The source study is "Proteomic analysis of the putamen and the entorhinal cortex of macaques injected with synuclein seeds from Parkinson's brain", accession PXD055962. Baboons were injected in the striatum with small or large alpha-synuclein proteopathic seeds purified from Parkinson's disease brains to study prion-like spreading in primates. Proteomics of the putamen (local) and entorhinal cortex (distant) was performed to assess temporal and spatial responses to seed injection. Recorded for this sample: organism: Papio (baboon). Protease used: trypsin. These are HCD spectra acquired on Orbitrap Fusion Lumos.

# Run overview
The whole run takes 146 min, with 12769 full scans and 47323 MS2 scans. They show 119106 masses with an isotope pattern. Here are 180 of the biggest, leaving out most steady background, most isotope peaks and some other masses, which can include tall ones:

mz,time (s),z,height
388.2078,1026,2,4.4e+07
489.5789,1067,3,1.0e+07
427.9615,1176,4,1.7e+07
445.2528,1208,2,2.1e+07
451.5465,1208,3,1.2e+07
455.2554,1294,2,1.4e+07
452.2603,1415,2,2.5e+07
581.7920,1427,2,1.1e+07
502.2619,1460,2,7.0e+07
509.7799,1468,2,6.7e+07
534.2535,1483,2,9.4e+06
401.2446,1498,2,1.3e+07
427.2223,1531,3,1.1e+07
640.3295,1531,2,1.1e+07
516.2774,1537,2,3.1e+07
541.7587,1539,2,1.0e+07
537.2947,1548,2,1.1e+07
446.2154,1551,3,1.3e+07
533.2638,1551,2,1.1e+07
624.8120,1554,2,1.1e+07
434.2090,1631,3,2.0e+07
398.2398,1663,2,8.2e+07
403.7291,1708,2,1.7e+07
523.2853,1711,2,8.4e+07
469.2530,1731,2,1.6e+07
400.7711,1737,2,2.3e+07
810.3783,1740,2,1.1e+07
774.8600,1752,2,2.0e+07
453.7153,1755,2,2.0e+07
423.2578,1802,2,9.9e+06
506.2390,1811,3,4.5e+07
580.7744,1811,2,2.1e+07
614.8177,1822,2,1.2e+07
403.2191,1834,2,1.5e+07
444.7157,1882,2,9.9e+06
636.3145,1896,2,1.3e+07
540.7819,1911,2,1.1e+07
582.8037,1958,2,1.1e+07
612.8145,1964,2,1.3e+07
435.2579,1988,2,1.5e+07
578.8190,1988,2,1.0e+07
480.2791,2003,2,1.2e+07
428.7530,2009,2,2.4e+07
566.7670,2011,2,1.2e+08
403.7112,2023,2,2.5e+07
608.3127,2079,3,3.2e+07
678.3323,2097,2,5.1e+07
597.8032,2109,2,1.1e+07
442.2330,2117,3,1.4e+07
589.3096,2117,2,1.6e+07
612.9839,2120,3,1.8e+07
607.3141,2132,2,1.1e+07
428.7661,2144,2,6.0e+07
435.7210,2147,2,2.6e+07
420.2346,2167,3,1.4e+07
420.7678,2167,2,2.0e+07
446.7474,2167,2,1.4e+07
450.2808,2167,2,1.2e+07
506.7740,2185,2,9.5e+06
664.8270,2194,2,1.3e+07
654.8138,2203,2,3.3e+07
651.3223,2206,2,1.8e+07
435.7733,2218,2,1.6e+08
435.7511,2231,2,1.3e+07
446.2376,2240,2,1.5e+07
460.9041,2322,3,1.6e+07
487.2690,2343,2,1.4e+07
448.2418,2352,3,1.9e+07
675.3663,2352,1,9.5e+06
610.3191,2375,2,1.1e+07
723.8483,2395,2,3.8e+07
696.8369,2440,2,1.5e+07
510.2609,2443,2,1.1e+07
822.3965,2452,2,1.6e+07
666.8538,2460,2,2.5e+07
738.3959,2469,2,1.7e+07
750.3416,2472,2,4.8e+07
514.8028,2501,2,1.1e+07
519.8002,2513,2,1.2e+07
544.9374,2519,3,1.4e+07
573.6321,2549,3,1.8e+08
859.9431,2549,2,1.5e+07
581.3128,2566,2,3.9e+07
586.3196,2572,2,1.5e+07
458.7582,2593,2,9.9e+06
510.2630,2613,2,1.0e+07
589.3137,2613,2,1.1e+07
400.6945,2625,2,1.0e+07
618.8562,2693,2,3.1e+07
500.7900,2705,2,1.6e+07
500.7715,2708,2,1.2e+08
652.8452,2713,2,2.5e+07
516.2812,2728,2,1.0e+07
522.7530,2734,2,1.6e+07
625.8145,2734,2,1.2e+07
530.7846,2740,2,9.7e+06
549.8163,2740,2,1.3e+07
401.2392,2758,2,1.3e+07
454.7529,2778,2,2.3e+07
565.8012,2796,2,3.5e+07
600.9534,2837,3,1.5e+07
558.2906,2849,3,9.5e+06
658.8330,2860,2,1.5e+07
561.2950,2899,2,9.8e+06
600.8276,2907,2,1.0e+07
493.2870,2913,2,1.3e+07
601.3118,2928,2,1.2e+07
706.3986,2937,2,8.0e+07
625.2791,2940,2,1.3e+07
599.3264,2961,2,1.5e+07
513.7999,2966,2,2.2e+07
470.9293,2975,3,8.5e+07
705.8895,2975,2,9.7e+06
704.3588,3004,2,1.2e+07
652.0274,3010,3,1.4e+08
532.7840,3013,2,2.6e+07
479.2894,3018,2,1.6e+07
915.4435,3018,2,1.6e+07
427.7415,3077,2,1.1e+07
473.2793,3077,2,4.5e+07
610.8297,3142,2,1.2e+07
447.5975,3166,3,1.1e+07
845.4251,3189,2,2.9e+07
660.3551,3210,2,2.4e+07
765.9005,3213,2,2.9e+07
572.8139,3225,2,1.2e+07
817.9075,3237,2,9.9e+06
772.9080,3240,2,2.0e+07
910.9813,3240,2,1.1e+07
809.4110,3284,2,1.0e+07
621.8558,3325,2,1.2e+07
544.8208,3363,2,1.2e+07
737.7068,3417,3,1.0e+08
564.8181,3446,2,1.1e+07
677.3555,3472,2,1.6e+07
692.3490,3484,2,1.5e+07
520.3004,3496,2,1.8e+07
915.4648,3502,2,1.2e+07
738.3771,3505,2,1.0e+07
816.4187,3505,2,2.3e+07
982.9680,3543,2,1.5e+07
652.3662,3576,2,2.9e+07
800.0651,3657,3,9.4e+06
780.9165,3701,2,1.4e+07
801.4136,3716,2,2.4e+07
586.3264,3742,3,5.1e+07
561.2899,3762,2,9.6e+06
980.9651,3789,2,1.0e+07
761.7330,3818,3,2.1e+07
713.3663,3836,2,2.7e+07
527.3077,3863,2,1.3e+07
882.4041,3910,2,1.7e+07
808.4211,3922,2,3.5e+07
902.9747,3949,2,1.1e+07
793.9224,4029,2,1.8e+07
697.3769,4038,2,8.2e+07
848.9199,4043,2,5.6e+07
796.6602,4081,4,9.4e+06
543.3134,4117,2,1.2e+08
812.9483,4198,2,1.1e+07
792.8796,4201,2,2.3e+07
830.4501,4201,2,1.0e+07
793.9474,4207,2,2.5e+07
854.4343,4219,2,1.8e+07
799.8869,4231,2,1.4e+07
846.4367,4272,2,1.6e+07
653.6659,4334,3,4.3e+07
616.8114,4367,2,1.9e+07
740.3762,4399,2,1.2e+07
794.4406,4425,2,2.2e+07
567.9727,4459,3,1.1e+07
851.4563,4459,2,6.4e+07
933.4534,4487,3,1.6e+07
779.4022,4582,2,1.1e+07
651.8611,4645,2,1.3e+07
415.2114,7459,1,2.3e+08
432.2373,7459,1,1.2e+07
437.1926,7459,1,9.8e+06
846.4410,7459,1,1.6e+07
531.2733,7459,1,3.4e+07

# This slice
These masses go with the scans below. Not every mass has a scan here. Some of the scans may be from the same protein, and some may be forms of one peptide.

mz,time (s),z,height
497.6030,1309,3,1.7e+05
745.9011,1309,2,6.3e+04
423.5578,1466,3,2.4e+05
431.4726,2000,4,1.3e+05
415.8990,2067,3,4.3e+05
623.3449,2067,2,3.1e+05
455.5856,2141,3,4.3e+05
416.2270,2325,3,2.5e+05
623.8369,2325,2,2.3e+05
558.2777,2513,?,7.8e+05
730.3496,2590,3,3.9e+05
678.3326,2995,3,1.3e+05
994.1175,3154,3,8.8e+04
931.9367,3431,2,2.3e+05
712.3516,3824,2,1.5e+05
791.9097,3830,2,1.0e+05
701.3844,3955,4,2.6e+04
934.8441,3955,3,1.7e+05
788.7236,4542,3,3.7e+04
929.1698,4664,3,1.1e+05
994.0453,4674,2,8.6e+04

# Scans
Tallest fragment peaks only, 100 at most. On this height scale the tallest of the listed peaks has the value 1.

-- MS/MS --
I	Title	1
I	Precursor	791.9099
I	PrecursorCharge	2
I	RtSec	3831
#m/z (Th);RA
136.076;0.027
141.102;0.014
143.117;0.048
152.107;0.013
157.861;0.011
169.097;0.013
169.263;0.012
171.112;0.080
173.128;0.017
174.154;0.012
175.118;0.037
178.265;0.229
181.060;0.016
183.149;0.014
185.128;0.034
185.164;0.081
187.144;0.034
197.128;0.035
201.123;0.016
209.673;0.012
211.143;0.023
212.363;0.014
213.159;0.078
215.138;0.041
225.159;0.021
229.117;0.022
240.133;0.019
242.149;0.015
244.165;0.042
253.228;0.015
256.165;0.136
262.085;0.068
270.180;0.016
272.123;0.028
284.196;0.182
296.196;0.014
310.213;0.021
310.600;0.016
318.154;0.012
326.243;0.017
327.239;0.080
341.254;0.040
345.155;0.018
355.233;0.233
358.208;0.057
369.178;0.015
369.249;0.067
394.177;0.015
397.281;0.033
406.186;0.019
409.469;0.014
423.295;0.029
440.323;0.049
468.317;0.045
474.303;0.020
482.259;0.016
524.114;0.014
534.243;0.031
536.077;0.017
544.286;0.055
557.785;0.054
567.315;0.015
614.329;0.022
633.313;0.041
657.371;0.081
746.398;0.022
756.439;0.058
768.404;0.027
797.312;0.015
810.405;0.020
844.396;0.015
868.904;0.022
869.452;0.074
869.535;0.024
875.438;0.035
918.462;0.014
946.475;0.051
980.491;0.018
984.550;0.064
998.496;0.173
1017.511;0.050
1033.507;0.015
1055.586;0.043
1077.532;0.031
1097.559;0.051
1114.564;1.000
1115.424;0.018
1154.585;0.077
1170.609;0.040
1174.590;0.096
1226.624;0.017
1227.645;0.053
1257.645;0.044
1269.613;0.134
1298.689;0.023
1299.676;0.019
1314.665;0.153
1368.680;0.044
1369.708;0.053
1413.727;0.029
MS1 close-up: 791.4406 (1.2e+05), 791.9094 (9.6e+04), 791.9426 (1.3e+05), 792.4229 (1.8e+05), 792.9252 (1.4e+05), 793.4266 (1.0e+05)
Possible sequences: {"LTVDGVETYMVVTR": "firm"}
Matched peaks: 136.076 Imm-Y | 175.118 y1 | 187.144 a2 | 197.128 b2-H2O | 215.138 b2 | 296.196 b3-H2O | 358.208 y3-NH3 | 474.303 y4 | 567.315 b6-H2O | 768.404 y6 | 869.452 y7 | 980.491 y8-H2O | 998.496 y8 | 1097.559 y9 | 1154.585 y10 | 1269.613 y11 | 1368.680 y12
Likely interfering peptide: VLAALPAAELVQAC[Carbamidomethyl]R (2+, m/z 791.44): 213.159 b2 | 284.196 b3 | 355.233 b4 | 406.186 y3 | 468.317 b5 | 534.243 y4 | 633.313 y5 | 746.398 y6 | 875.438 y7 | 946.475 y8 | 1017.511 y9 | 1114.564 y10 | 1227.645 y11 | 1298.689 y12

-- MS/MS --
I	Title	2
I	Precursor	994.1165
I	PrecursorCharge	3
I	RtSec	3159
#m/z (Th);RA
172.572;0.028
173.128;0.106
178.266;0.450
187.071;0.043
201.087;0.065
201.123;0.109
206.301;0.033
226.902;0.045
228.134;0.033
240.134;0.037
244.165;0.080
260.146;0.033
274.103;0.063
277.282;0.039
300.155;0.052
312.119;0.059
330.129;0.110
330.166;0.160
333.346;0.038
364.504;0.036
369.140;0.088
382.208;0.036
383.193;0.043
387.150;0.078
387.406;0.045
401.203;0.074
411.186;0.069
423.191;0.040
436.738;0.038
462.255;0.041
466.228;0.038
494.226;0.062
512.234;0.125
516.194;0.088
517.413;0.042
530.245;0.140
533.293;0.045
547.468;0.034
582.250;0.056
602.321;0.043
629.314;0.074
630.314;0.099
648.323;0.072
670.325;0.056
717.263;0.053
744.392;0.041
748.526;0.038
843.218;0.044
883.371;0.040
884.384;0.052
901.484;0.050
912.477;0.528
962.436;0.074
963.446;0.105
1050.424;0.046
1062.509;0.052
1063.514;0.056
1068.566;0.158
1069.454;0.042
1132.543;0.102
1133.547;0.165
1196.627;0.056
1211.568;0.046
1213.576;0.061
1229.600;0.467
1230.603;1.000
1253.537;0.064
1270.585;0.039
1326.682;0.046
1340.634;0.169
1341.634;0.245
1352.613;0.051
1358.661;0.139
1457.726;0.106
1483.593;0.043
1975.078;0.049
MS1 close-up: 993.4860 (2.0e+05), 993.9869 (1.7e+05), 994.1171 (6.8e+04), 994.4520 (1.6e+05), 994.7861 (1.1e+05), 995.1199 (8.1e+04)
Possible sequences: {"[Acetyl]-AESGESGGPPGSQDSAAGAEGAGVPAAAASAEPK": "good"}
Matched peaks: 228.134 int(AGV) | 240.134 int(PAA) | 244.165 y2 | 274.103 int(ESG) | 312.119 b3-H2O | 330.129 b3 | 369.140 b4-H2O | 382.208 int(PAAAA) | 387.150 b4 | 516.194 b5 | 582.250 int(PPGSQD) | 717.263 b8 | 744.392 y8 | 912.477 y10 | 1068.566 y12 | 1132.543 y26++ | 1196.627 y14
Likely interfering peptide: SLEAEVQPAVNAEDADLSK (2+, m/z 993.49): 201.123 b2 | 330.166 b3 | 401.203 b4 | 462.255 y4 | 530.245 b5 | 533.293 y5 | 629.314 b6 | 648.323 y6 | 962.436 y9 | 1229.600 y12

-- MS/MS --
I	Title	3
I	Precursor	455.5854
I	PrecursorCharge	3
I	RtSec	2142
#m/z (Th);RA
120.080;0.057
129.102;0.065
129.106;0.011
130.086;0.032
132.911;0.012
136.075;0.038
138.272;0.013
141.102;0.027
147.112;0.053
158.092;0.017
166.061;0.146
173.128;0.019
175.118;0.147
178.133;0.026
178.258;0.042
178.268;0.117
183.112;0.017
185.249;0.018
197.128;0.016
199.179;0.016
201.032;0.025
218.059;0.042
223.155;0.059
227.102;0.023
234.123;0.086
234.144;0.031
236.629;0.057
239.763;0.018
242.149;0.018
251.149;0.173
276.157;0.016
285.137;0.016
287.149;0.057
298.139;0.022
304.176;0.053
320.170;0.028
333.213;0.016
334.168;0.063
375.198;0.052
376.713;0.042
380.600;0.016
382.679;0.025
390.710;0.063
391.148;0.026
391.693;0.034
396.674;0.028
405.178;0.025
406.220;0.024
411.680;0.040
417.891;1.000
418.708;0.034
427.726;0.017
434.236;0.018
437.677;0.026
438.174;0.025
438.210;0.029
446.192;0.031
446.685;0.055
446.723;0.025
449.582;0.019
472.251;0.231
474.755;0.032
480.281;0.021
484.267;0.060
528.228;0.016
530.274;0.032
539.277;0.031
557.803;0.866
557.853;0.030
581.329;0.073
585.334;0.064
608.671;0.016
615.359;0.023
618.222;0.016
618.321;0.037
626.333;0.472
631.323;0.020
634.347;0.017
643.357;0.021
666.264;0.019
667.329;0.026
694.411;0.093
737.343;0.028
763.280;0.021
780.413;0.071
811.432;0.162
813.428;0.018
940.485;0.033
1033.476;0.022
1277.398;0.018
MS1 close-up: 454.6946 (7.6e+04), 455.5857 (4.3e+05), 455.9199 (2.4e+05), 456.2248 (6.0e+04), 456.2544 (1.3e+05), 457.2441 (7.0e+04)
Possible sequences: {"IHFRPELPAER": "firm"}
Matched peaks: 120.080 Imm-F | 158.092 y1-NH3 | 175.118 y1 | 223.155 a2 | 227.102 int(PE) | 236.629 y4++ | 251.149 b2 | 285.137 int(HF) | 298.139 int(PAE) | 304.176 int(FR) | 375.198 y3 | 390.710 b6++ | 406.220 y7++ | 417.891 y10+++ | 449.582 parent-H2O+++ | 472.251 y4 | 484.267 y8++ | 530.274 int(FRPE) | 557.803 y9++ | 585.334 y5 | 626.333 y10++ | 634.347 b5-NH3 | 780.413 b6 | 811.432 y7
Likely interfering peptide: GC[Carbamidomethyl]LTFVSK (2+, m/z 456.24): 147.112 y1 | 218.059 b2 | 234.144 y2 | 333.213 y3 | 480.281 y4 | 581.329 y5 | 694.411 y6

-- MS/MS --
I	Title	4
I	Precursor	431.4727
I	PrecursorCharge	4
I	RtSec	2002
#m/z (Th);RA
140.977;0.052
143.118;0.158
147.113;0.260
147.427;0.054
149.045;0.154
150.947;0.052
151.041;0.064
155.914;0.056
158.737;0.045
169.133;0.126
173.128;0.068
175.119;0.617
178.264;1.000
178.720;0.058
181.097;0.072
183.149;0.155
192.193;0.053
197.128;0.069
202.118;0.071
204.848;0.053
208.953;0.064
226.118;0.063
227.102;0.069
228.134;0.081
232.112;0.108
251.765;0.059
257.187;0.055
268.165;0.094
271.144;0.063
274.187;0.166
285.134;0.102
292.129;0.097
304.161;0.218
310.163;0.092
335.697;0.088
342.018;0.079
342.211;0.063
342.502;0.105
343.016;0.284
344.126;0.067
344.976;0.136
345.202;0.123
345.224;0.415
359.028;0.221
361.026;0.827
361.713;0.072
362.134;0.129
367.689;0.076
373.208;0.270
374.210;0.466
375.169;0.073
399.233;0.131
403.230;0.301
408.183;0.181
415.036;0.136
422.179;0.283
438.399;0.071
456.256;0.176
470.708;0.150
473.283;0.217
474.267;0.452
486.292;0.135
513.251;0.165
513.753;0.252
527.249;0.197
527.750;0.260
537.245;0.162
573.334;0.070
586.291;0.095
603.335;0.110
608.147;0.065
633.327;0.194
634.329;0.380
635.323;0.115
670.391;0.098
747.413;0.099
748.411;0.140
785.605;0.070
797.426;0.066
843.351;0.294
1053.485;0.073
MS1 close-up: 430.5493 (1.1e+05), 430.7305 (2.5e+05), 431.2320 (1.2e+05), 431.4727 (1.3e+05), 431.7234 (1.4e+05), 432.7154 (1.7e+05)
Possible sequences: {"YGAHNYHPLPVAVER": "firm"}
Matched peaks: 175.119 y1 | 202.118 y3++ | 268.165 int(PVA) | 292.129 b3 | 304.161 y2 | 335.697 y6++ | 403.230 y3 | 422.179 b7++ | 456.256 y4-H2O | 470.708 b8++ | 474.267 y4 | 527.249 b9++ | 573.334 y5 | 670.391 y6 | 843.351 b7 | 1053.485 b9
Likely interfering peptide: GGIM[Oxidation]LPEK (2+, m/z 430.73): 147.113 y1 | 228.134 b3 | 373.208 y3 | 375.169 b4 | 486.292 y4 | 633.327 y5

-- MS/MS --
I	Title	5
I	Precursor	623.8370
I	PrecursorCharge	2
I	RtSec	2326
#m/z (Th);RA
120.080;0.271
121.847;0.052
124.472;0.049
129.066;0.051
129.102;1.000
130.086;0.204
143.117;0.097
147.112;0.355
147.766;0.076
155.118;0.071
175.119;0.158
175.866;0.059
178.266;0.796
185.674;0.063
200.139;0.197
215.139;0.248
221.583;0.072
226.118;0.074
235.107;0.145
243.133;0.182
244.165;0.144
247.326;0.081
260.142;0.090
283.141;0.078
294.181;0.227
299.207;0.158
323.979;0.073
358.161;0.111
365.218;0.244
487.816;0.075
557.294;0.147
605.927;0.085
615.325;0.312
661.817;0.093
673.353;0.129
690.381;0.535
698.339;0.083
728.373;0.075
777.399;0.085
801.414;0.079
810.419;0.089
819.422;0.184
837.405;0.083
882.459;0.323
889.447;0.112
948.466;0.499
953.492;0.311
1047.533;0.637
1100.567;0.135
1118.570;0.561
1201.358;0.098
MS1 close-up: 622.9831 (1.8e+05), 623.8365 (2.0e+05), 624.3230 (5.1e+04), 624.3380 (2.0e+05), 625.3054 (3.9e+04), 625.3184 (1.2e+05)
Possible sequences: {"KAVEEPLN[Deamidated]AFK": "firm"}
Matched peaks: 120.080 Imm-F | 129.102 y1-H2O | 130.086 y1-NH3 | 147.112 y1 | 200.139 b2 | 294.181 y2 | 299.207 b3 | 358.161 int(VEE) | 365.218 y3 | 557.294 b5 | 615.325 parent-NH3++ | 673.353 y6-NH3 | 690.381 y6 | 801.414 y7-H2O | 819.422 y7 | 882.459 b8 | 948.466 y8 | 953.492 b9 | 1047.533 y9 | 1100.567 b10 | 1118.570 y10

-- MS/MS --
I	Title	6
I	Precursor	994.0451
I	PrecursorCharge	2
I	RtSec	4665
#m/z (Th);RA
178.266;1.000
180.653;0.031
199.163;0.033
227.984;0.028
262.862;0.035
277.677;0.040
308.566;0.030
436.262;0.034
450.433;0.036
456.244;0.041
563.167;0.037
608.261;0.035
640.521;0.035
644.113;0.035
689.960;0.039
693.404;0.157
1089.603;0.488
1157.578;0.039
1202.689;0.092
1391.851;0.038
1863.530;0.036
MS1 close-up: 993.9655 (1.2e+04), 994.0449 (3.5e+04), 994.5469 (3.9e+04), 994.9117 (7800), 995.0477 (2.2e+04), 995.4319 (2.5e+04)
Possible sequences: {"ADVAVESLIPGLEPPVPQR": "tentative"}
Matched peaks: 456.244 b5 | 693.404 y6 | 1089.603 y10 | 1202.689 y11

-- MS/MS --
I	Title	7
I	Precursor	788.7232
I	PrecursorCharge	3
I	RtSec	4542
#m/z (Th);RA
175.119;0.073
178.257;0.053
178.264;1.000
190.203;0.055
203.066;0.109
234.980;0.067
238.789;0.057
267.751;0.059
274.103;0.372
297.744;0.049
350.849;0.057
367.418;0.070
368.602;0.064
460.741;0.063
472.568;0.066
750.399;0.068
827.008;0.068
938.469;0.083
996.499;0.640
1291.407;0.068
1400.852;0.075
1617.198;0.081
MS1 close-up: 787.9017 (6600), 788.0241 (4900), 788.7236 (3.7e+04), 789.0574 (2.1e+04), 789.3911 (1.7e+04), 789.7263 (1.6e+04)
Possible sequences: {"SDAVPSEVRDWLASTFTQQAR": "good"}
Matched peaks: 175.119 y1 | 203.066 b2 | 274.103 b3 | 938.469 y8 | 996.499 y17++

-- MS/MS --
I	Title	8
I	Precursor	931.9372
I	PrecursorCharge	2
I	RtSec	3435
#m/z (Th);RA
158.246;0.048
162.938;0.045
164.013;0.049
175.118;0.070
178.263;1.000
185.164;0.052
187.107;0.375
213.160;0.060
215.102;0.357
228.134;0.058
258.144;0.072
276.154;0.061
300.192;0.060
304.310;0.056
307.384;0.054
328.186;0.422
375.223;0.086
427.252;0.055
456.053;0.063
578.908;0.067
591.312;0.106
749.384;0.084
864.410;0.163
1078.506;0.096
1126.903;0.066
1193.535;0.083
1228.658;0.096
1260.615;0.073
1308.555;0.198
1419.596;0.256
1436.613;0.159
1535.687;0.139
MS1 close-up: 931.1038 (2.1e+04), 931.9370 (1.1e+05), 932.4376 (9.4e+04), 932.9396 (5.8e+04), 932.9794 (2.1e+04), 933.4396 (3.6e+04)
Possible sequences: {"DVIVQDDDVDC[Carbamidomethyl]TLVEK": "firm"}
Matched peaks: 185.164 int(VI-CO) | 187.107 a2 | 213.160 int(VI) | 215.102 b2 | 228.134 int(VQ) | 258.144 y2-H2O | 276.154 y2 | 300.192 a3 | 328.186 b3 | 375.223 y3 | 427.252 b4 | 749.384 y6 | 864.410 y7 | 1078.506 y9 | 1193.535 y10 | 1308.555 y11 | 1419.596 y12-NH3 | 1436.613 y12 | 1535.687 y13

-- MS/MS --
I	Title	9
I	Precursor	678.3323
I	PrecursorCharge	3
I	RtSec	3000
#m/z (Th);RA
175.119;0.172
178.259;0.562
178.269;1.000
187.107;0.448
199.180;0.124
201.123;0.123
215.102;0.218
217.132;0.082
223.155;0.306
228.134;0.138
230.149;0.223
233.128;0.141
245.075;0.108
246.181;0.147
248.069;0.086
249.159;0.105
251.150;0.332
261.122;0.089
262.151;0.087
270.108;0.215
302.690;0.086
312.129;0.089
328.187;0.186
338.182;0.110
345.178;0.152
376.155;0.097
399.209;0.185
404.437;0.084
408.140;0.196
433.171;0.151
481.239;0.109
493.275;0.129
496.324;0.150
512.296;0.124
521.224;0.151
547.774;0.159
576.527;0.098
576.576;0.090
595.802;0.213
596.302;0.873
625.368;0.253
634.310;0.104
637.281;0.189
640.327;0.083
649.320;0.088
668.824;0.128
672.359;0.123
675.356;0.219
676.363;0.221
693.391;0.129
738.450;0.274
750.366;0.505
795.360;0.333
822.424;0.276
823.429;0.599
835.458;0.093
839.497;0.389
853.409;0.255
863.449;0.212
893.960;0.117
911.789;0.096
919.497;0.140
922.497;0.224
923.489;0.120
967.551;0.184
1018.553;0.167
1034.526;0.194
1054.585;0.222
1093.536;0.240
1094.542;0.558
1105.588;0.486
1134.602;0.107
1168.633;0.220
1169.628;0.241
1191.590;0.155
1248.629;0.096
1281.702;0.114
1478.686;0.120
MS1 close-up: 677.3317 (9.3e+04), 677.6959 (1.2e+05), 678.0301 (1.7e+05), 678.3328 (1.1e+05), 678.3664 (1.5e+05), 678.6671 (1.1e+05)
Possible sequences: {"DVIVQDDDVDC[Propionamide]TLVEKR": "speculative"}
Matched peaks: 175.119 y1 | 187.107 a2 | 215.102 b2 | 328.187 b3 | 795.360 y13-NH3++ | 853.409 y14++ | 919.497 y7 | 1034.526 y8 | 1248.629 y10 | 1478.686 y12

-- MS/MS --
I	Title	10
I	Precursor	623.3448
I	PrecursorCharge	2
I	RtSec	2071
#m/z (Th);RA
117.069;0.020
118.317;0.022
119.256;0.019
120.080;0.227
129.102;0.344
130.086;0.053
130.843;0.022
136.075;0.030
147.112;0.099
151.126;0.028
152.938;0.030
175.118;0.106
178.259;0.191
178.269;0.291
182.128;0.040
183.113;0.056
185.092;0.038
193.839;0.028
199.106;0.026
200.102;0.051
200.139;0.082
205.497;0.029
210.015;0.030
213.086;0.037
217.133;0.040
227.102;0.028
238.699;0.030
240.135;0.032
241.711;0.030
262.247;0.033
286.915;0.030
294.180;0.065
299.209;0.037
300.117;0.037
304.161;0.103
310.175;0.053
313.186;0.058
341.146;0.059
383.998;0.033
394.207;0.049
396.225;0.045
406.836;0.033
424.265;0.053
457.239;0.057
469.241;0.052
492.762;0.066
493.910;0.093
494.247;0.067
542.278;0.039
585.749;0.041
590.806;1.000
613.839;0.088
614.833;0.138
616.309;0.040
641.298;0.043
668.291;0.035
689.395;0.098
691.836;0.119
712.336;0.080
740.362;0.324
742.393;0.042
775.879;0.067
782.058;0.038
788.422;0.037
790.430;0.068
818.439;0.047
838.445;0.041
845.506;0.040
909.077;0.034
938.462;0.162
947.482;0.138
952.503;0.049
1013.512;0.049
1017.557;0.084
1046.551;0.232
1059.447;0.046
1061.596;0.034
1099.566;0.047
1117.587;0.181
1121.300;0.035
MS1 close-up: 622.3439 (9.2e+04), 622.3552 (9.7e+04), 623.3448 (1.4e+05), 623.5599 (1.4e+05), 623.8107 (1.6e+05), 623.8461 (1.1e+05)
Against scan 5, this peptide measures about 0.98 Da lighter. Shared peaks include that scan's b2, b3, y1 and y2. Moved by the same mass: that scan's b9 to 952.503, b10 to 1099.566, y6 to 689.395, y7 to 818.439, y8 to 947.482.
Possible sequences: {"KAVEEPLNAFK": "firm"}
Matched peaks: 120.080 Imm-F | 129.102 y1-H2O | 130.086 y1-NH3 | 147.112 y1 | 182.128 b2-H2O | 183.113 b2-NH3 | 200.139 b2 | 294.180 y2 | 299.209 b3 | 396.225 int(PLNA) | 614.833 parent-NH3++ | 689.395 y6 | 818.439 y7 | 947.482 y8 | 952.503 b9 | 1046.551 y9 | 1099.566 b10 | 1117.587 y10

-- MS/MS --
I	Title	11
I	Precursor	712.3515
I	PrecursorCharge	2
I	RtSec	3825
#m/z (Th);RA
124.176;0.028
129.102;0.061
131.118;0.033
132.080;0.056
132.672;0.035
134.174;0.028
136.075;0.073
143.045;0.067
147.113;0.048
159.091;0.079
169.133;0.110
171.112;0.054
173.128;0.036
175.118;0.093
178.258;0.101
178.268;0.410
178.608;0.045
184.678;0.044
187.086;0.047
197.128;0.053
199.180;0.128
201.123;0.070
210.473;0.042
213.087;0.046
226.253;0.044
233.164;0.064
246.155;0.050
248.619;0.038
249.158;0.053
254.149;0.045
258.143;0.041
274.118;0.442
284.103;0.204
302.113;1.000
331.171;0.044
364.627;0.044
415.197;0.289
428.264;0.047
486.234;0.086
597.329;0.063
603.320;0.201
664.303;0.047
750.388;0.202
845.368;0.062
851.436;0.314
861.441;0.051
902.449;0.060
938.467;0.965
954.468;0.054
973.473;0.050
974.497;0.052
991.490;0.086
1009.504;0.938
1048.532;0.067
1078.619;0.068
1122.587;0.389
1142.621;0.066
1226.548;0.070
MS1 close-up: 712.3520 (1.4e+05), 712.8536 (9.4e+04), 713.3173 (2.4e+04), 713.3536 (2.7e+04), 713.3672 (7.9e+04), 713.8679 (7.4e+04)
Possible sequences: {"DWLASTFTQQAR": "firm"}
Matched peaks: 159.091 Imm-W | 175.118 y1 | 246.155 y2 | 274.118 a2 | 284.103 b2-H2O | 302.113 b2 | 415.197 b3 | 486.234 b4 | 603.320 y5 | 750.388 y6 | 851.436 y7 | 938.467 y8 | 991.490 y9-H2O | 1009.504 y9 | 1122.587 y10

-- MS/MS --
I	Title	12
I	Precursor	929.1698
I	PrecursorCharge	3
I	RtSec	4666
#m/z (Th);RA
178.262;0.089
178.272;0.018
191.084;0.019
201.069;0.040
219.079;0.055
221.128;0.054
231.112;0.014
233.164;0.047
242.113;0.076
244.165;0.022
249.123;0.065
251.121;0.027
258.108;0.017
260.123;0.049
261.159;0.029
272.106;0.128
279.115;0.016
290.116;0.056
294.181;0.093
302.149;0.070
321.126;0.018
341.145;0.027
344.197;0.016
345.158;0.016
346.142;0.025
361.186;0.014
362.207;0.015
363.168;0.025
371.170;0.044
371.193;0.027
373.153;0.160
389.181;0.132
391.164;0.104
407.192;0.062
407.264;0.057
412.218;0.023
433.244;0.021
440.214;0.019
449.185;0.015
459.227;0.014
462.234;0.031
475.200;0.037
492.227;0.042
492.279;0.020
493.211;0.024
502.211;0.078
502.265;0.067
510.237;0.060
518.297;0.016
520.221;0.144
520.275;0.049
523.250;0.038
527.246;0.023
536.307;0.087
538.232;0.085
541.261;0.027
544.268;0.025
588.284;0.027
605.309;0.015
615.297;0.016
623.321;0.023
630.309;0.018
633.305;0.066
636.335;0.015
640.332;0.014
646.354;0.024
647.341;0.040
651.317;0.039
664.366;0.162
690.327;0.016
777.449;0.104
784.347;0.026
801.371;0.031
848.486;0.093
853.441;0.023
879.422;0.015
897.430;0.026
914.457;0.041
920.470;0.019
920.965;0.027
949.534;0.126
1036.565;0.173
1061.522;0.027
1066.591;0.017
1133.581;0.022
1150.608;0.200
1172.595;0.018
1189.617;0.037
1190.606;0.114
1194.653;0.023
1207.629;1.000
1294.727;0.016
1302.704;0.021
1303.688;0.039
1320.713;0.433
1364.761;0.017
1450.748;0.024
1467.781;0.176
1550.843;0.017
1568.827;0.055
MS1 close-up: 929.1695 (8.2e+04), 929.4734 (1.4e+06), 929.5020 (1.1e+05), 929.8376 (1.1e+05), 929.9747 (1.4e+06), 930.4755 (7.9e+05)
Possible sequences: {"[Gln->pyro-Glu]-QTAGVTLQAIAAQNAAVQAVNAHSNILK": "good"}
Matched peaks: 244.165 y4++ | 341.145 b4 | 412.218 a5 | 440.214 b5 | 523.250 b6-H2O | 541.261 b6 | 636.335 b7-H2O | 853.441 b9 | 1066.591 y10 | 1194.653 y11 | 1364.761 y13

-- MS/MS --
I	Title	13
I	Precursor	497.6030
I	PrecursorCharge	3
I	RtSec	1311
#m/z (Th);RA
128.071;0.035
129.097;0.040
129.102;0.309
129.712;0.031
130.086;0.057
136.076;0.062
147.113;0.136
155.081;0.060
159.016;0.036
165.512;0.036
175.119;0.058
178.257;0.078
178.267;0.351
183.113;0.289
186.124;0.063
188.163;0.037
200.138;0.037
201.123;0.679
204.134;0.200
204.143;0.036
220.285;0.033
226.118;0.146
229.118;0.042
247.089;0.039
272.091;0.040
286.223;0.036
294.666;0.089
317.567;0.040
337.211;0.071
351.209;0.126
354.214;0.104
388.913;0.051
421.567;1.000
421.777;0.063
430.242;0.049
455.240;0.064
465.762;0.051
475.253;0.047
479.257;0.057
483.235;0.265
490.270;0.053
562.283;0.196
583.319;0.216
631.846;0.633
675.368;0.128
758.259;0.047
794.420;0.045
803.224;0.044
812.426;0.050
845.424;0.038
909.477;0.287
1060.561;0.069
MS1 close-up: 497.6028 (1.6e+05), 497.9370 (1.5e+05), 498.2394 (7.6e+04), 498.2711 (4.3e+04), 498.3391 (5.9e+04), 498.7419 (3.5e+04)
Possible sequences: {"EVPGAKPHISAAEGK": "firm"}
Matched peaks: 129.102 y1-H2O | 130.086 y1-NH3 | 147.113 y1 | 155.081 int(PG) | 186.124 y2-H2O | 200.138 int(AK) | 201.123 a2 | 204.134 y2 | 226.118 int(PGA) | 229.118 b2 | 354.214 int(PGAK) | 421.567 y13+++ | 455.240 y9++ | 475.253 y5 | 562.283 y6 | 583.319 y12++ | 631.846 y13++ | 675.368 y7 | 794.420 y8-H2O | 812.426 y8 | 909.477 y9

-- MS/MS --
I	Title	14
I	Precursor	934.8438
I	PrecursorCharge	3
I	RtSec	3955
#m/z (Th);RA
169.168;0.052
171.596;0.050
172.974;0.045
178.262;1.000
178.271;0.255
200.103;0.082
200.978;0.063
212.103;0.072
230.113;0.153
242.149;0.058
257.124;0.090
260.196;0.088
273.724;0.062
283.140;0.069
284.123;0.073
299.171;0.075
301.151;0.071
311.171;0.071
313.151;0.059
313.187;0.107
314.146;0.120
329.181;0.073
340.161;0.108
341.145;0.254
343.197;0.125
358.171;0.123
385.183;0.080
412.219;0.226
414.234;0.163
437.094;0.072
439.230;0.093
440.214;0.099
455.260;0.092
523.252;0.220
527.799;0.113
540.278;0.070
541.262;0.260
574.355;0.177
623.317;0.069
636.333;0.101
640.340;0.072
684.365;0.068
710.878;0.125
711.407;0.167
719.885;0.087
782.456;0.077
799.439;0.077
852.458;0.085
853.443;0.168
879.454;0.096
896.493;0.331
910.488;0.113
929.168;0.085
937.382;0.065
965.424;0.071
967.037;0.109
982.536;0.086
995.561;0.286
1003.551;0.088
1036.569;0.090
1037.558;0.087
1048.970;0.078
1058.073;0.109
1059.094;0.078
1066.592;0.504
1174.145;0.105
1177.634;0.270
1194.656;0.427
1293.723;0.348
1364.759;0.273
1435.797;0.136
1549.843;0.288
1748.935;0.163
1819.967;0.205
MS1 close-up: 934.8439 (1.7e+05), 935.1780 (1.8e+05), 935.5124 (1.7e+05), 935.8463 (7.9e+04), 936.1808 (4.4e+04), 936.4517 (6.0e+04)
Relative to scan 12, the neutral mass is about 17.02 Da heavier. Recurring here: that scan's y10, y11 and y13. Shifted by that mass: that scan's b4 to 358.171.
Possible sequences: {"QTAGVTLQAIAAQNAAVQAVNAHSNILK": "firm"}
Matched peaks: 200.103 int(QA) | 212.103 b2-H2O | 230.113 b2 | 242.149 int(LQ) | 257.124 int(NAA) | 260.196 y2 | 283.140 b3-H2O | 284.123 b3-NH3 | 299.171 int(AVQ) | 301.151 b3 | 313.187 int(LQA) | 314.146 int(AQN) | 329.181 int(TAGV) | 340.161 b4-H2O | 341.145 b4-NH3 | 343.197 int(TLQ) | 358.171 b4 | 385.183 int(AAQN) | 414.234 int(TLQA) | 439.230 b5-H2O | 440.214 b5-NH3 | 540.278 b6-H2O | 541.262 b6-NH3 | 574.355 y5 | 711.407 y6 | 782.456 y7 | 852.458 b9-H2O | 853.443 b9-NH3 | 896.493 y8 | 910.488 y18++ | 929.168 parent-NH3+++ | 967.037 y19++ | 995.561 y9 | 1036.569 b11-H2O | 1037.558 b11-NH3 | 1058.073 y21-NH3++ | 1066.592 y10 | 1177.634 y11-NH3 | 1194.656 y11 | 1293.723 y12 | 1364.759 y13 | 1435.797 y14 | 1549.843 y15 | 1748.935 y17 | 1819.967 y18

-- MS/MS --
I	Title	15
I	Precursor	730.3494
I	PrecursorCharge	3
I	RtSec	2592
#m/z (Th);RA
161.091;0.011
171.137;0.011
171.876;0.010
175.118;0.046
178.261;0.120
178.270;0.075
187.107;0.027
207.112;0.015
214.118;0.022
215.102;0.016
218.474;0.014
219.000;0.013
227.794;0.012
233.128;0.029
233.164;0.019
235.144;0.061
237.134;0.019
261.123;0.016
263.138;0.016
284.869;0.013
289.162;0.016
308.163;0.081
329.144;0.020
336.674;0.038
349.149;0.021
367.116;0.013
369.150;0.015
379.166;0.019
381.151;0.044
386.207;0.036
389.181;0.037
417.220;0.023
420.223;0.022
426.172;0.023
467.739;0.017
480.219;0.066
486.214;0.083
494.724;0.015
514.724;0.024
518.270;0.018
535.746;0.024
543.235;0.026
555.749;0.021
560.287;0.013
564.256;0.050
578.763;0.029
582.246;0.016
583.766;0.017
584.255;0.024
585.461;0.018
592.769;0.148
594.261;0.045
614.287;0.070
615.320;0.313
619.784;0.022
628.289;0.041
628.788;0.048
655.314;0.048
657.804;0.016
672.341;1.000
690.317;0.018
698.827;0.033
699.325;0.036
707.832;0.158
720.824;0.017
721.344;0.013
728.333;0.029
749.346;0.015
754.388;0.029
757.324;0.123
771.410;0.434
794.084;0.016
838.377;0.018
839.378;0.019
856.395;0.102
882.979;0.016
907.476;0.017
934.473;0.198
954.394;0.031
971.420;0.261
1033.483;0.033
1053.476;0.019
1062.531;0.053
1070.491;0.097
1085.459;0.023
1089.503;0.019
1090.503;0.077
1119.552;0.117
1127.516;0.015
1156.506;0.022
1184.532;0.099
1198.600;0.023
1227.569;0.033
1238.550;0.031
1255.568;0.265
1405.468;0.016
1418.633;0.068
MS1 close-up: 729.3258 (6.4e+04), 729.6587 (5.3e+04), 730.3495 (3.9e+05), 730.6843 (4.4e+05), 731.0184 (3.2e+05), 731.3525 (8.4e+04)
Possible sequences: {"NEHVNYVDVGGAYVGPTQNR": "firm"}
Matched peaks: 175.118 y1 | 187.107 int(VD-CO) | 214.118 int(VN) | 215.102 int(VD) | 235.144 int(YV-CO) | 237.134 int(HV) | 263.138 int(YV) | 289.162 y2 | 308.163 y5++ | 329.144 int(DVGG) | 336.674 y6++ | 349.149 int(GGAY) | 379.166 b6++ | 381.151 b3 | 386.207 y7++ | 417.220 y3 | 467.739 y8++ | 480.219 b4 | 486.214 b8++ | 518.270 y4 | 535.746 b9++ | 555.749 b10-NH3++ | 564.256 b10++ | 583.766 b11-H2O++ | 584.255 b11-NH3++ | 592.769 b11++ | 594.261 b5 | 615.320 y5 | 628.289 b12++ | 628.788 b12++ M+1 | 655.314 y6-NH3 | 672.341 y6 | 754.388 y7-NH3 | 757.324 b6 | 771.410 y7 | 838.377 b7-H2O | 839.378 b7-H2O M+1 | 856.395 b7 | 934.473 y8 | 954.394 b8-NH3 | 971.420 b8 | 1062.531 y10 | 1070.491 b9 | 1119.552 y11 | 1127.516 b10 | 1184.532 b11 | 1227.569 a12 | 1238.550 b12-NH3 | 1255.568 b12 | 1418.633 b13

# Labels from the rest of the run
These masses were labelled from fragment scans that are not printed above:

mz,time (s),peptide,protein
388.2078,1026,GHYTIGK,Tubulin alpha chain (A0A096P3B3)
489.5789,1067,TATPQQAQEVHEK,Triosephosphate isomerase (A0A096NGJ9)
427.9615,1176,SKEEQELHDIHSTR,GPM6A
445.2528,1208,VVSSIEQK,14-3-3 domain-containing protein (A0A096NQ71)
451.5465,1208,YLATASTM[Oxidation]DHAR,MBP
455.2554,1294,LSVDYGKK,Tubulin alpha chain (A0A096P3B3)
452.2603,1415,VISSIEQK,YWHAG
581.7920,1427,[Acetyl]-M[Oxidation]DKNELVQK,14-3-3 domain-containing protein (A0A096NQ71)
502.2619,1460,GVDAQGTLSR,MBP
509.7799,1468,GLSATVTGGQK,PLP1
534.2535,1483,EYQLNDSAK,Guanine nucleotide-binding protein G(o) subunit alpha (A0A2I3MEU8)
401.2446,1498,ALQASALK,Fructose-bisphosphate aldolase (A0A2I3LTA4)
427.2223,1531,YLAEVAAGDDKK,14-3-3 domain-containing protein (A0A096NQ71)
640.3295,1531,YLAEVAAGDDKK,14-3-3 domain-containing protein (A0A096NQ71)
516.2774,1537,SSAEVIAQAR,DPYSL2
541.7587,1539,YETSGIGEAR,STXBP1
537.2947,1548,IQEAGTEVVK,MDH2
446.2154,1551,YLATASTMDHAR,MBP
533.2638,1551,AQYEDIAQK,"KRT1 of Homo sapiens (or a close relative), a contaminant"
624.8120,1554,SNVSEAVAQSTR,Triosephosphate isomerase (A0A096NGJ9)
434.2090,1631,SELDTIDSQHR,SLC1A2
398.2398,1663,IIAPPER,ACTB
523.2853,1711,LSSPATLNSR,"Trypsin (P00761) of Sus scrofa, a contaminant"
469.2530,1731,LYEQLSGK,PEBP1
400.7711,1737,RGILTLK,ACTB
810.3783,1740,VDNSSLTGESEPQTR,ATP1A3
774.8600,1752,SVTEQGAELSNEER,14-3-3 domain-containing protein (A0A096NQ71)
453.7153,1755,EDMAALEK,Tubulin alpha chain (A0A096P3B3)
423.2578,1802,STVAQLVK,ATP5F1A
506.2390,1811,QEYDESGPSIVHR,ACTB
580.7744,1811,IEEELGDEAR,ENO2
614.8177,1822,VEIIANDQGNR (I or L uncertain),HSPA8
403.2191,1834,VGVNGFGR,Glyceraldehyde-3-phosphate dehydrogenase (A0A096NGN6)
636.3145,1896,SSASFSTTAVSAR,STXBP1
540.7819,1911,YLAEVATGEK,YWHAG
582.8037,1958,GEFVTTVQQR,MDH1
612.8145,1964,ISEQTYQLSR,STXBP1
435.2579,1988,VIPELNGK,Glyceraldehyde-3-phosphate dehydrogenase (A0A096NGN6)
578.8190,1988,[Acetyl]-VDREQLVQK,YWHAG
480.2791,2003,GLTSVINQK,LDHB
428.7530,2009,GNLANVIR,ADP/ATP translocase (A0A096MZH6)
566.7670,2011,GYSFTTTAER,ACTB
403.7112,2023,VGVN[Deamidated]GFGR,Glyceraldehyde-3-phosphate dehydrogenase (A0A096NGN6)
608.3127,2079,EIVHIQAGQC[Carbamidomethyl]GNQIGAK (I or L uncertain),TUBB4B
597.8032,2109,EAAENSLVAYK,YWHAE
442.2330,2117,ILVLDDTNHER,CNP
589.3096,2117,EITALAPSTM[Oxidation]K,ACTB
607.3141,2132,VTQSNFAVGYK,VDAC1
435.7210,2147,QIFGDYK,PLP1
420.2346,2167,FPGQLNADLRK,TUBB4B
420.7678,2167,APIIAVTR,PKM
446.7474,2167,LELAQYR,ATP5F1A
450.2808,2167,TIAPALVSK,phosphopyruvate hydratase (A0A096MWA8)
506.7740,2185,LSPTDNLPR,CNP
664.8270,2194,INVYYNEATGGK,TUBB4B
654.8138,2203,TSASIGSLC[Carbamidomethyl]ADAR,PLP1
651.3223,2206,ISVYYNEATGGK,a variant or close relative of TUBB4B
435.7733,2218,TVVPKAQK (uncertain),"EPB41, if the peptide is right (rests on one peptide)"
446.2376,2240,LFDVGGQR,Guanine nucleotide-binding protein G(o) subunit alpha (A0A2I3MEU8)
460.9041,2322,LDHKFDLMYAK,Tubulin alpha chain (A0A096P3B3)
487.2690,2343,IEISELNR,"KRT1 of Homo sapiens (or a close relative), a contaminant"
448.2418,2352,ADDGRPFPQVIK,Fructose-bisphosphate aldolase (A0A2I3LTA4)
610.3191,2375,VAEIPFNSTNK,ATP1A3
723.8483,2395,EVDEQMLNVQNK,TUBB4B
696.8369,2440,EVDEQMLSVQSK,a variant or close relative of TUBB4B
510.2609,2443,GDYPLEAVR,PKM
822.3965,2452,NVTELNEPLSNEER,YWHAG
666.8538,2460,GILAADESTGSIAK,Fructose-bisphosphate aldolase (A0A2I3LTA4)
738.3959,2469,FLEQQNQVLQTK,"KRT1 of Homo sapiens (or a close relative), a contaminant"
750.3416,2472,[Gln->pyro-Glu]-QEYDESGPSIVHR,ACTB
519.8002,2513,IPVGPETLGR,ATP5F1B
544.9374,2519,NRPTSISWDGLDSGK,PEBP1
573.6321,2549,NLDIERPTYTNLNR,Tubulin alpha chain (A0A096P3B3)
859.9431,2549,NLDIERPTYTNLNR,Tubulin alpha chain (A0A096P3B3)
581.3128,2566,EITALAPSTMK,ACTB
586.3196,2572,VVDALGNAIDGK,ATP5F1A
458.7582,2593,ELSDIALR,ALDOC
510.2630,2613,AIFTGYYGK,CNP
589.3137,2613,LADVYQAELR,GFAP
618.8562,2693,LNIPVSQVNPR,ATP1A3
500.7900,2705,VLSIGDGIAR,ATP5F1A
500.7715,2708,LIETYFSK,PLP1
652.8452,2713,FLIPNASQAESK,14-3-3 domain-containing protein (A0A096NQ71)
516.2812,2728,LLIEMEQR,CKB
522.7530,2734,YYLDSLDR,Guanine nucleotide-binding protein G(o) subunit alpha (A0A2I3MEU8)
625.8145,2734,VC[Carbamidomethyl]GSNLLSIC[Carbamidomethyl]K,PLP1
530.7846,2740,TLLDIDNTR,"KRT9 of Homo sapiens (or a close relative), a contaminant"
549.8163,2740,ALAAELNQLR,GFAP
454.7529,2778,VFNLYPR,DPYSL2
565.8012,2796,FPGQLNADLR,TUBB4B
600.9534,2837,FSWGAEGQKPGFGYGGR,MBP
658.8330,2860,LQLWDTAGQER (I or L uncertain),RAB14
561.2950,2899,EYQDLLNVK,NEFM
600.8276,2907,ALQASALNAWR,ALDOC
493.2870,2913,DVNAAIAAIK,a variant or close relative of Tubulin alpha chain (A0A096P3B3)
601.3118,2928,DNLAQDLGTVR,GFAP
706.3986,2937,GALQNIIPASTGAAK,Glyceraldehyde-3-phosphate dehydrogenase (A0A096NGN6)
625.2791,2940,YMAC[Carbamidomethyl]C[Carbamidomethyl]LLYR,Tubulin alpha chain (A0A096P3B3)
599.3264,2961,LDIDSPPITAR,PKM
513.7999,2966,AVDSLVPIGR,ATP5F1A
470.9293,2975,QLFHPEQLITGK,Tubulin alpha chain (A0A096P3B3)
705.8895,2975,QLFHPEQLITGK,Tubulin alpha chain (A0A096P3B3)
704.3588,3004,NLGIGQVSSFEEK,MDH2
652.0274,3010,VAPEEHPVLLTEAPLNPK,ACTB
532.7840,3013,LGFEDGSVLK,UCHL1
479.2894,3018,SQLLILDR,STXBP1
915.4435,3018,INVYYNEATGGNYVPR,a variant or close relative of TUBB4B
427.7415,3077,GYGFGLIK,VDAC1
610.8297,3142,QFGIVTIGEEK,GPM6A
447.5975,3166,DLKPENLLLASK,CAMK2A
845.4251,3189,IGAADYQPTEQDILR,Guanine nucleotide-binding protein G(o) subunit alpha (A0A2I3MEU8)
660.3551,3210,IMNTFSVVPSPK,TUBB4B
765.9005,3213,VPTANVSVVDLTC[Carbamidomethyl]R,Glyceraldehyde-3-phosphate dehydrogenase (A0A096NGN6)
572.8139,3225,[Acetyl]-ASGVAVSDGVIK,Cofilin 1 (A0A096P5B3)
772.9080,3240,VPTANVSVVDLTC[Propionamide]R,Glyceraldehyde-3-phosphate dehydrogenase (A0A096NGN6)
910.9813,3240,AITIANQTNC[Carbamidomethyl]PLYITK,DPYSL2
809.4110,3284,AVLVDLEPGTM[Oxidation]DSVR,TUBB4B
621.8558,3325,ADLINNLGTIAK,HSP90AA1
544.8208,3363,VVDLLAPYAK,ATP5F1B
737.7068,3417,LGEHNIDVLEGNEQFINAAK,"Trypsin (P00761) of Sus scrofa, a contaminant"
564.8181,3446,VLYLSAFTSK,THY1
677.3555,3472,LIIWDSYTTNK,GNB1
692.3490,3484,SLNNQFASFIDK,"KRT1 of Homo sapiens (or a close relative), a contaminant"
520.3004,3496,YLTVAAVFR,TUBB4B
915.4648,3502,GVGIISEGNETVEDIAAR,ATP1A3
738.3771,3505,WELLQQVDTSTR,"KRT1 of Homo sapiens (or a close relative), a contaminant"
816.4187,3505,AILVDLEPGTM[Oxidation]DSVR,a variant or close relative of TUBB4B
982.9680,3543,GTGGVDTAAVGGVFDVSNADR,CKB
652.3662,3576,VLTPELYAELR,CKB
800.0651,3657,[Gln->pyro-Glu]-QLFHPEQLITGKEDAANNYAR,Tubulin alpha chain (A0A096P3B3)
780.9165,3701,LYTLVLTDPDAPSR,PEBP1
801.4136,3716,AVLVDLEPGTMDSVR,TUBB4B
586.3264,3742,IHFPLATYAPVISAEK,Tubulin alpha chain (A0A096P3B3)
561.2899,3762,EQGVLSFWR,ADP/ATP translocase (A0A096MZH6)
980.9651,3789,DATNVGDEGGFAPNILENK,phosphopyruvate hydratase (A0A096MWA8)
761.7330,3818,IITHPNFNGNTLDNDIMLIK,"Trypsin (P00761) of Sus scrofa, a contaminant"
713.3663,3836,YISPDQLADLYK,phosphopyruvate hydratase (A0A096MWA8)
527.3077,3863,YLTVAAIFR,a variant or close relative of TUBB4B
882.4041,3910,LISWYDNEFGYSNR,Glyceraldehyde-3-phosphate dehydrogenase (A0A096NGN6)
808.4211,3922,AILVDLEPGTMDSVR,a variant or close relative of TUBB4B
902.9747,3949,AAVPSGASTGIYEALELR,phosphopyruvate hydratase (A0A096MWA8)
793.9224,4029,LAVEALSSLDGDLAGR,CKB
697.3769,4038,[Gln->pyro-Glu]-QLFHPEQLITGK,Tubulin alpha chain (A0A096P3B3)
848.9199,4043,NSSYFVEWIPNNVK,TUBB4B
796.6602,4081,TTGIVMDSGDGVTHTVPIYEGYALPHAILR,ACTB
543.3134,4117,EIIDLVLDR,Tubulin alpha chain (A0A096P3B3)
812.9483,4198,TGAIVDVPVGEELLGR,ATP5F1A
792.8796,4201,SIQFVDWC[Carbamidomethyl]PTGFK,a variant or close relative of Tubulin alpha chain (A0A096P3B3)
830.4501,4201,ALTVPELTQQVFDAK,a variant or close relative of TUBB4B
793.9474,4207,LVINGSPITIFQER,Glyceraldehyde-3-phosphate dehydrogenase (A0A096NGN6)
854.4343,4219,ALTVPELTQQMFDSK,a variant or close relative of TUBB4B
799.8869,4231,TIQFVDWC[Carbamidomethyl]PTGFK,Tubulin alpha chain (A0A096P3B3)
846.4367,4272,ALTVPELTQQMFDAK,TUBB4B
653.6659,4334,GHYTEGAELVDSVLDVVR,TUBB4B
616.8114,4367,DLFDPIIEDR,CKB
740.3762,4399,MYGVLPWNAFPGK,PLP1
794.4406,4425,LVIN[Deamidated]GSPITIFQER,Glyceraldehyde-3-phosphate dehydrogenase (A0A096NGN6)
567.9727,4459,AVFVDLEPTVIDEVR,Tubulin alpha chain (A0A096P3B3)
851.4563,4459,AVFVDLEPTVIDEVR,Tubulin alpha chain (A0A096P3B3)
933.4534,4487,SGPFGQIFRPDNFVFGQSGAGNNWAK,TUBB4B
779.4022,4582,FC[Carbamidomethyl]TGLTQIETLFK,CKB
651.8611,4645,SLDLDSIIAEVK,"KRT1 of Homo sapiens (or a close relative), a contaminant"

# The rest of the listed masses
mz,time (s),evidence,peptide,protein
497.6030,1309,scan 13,EVPGAKPHISAAEGK,IMMT
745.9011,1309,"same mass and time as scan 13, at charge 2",EVPGAKPHISAAEGK,IMMT
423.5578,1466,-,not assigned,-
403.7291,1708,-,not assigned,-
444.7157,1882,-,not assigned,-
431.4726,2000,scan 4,YGAHNYHPLPVAVER,OAT
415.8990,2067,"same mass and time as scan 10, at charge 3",KAVEEPLNAFK,CD47
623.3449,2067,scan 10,KAVEEPLNAFK,CD47
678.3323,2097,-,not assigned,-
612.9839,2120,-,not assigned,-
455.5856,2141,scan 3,IHFRPELPAER,MAOA
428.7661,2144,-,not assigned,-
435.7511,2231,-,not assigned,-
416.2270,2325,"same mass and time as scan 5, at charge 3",KAVEEPLN[Deamidated]AFK,CD47
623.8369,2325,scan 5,KAVEEPLN[Deamidated]AFK,CD47
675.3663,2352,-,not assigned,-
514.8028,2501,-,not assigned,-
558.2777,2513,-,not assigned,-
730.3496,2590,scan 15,NEHVNYVDVGGAYVGPTQNR,MAOA
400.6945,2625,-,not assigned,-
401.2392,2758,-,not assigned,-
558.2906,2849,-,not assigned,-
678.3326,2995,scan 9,DVIVQDDDVDC[Propionamide]TLVEKR (only a guess),"PRKCG, if the peptide is right"
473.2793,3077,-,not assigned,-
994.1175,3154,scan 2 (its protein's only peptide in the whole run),[Acetyl]-AESGESGGPPGSQDSAAGAEGAGVPAAAASAEPK,UBQLN1 (rests on one peptide)
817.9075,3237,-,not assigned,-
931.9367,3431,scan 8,DVIVQDDDVDC[Carbamidomethyl]TLVEK,PRKCG
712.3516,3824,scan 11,DWLASTFTQQAR,PDE1B
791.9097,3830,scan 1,LTVDGVETYMVVTR,PIP4K2B
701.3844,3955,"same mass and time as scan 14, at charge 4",QTAGVTLQAIAAQNAAVQAVNAHSNILK,IMMT
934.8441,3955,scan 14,QTAGVTLQAIAAQNAAVQAVNAHSNILK,IMMT
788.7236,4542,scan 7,SDAVPSEVRDWLASTFTQQAR,PDE1B
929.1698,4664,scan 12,[Gln->pyro-Glu]-QTAGVTLQAIAAQNAAVQAVNAHSNILK,IMMT
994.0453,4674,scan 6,ADVAVESLIPGLEPPVPQR (uncertain),"AAK1, if the peptide is right"
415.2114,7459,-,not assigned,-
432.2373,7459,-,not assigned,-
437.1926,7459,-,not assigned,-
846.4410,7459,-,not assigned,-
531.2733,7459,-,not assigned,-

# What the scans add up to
- Scans 3 and 15: 2 peptides of Amine oxidase (MAOA, A0A096P0Q6, Papio anubis). These scans cover residues 505-524 and 729-739 of its 976 residues.
- Scans 7 and 11: 2 peptides of Phosphodiesterase (PDE1B, A0A096NAN6, Papio anubis). These scans cover residues 90-110 of its 536 residues.
- Scans 12, 13 and 14: 2 peptides of MICOS complex subunit MIC60 (IMMT, A0A096NZY1, Papio anubis). These scans cover residues 230-257 and 316-330 of its 758 residues.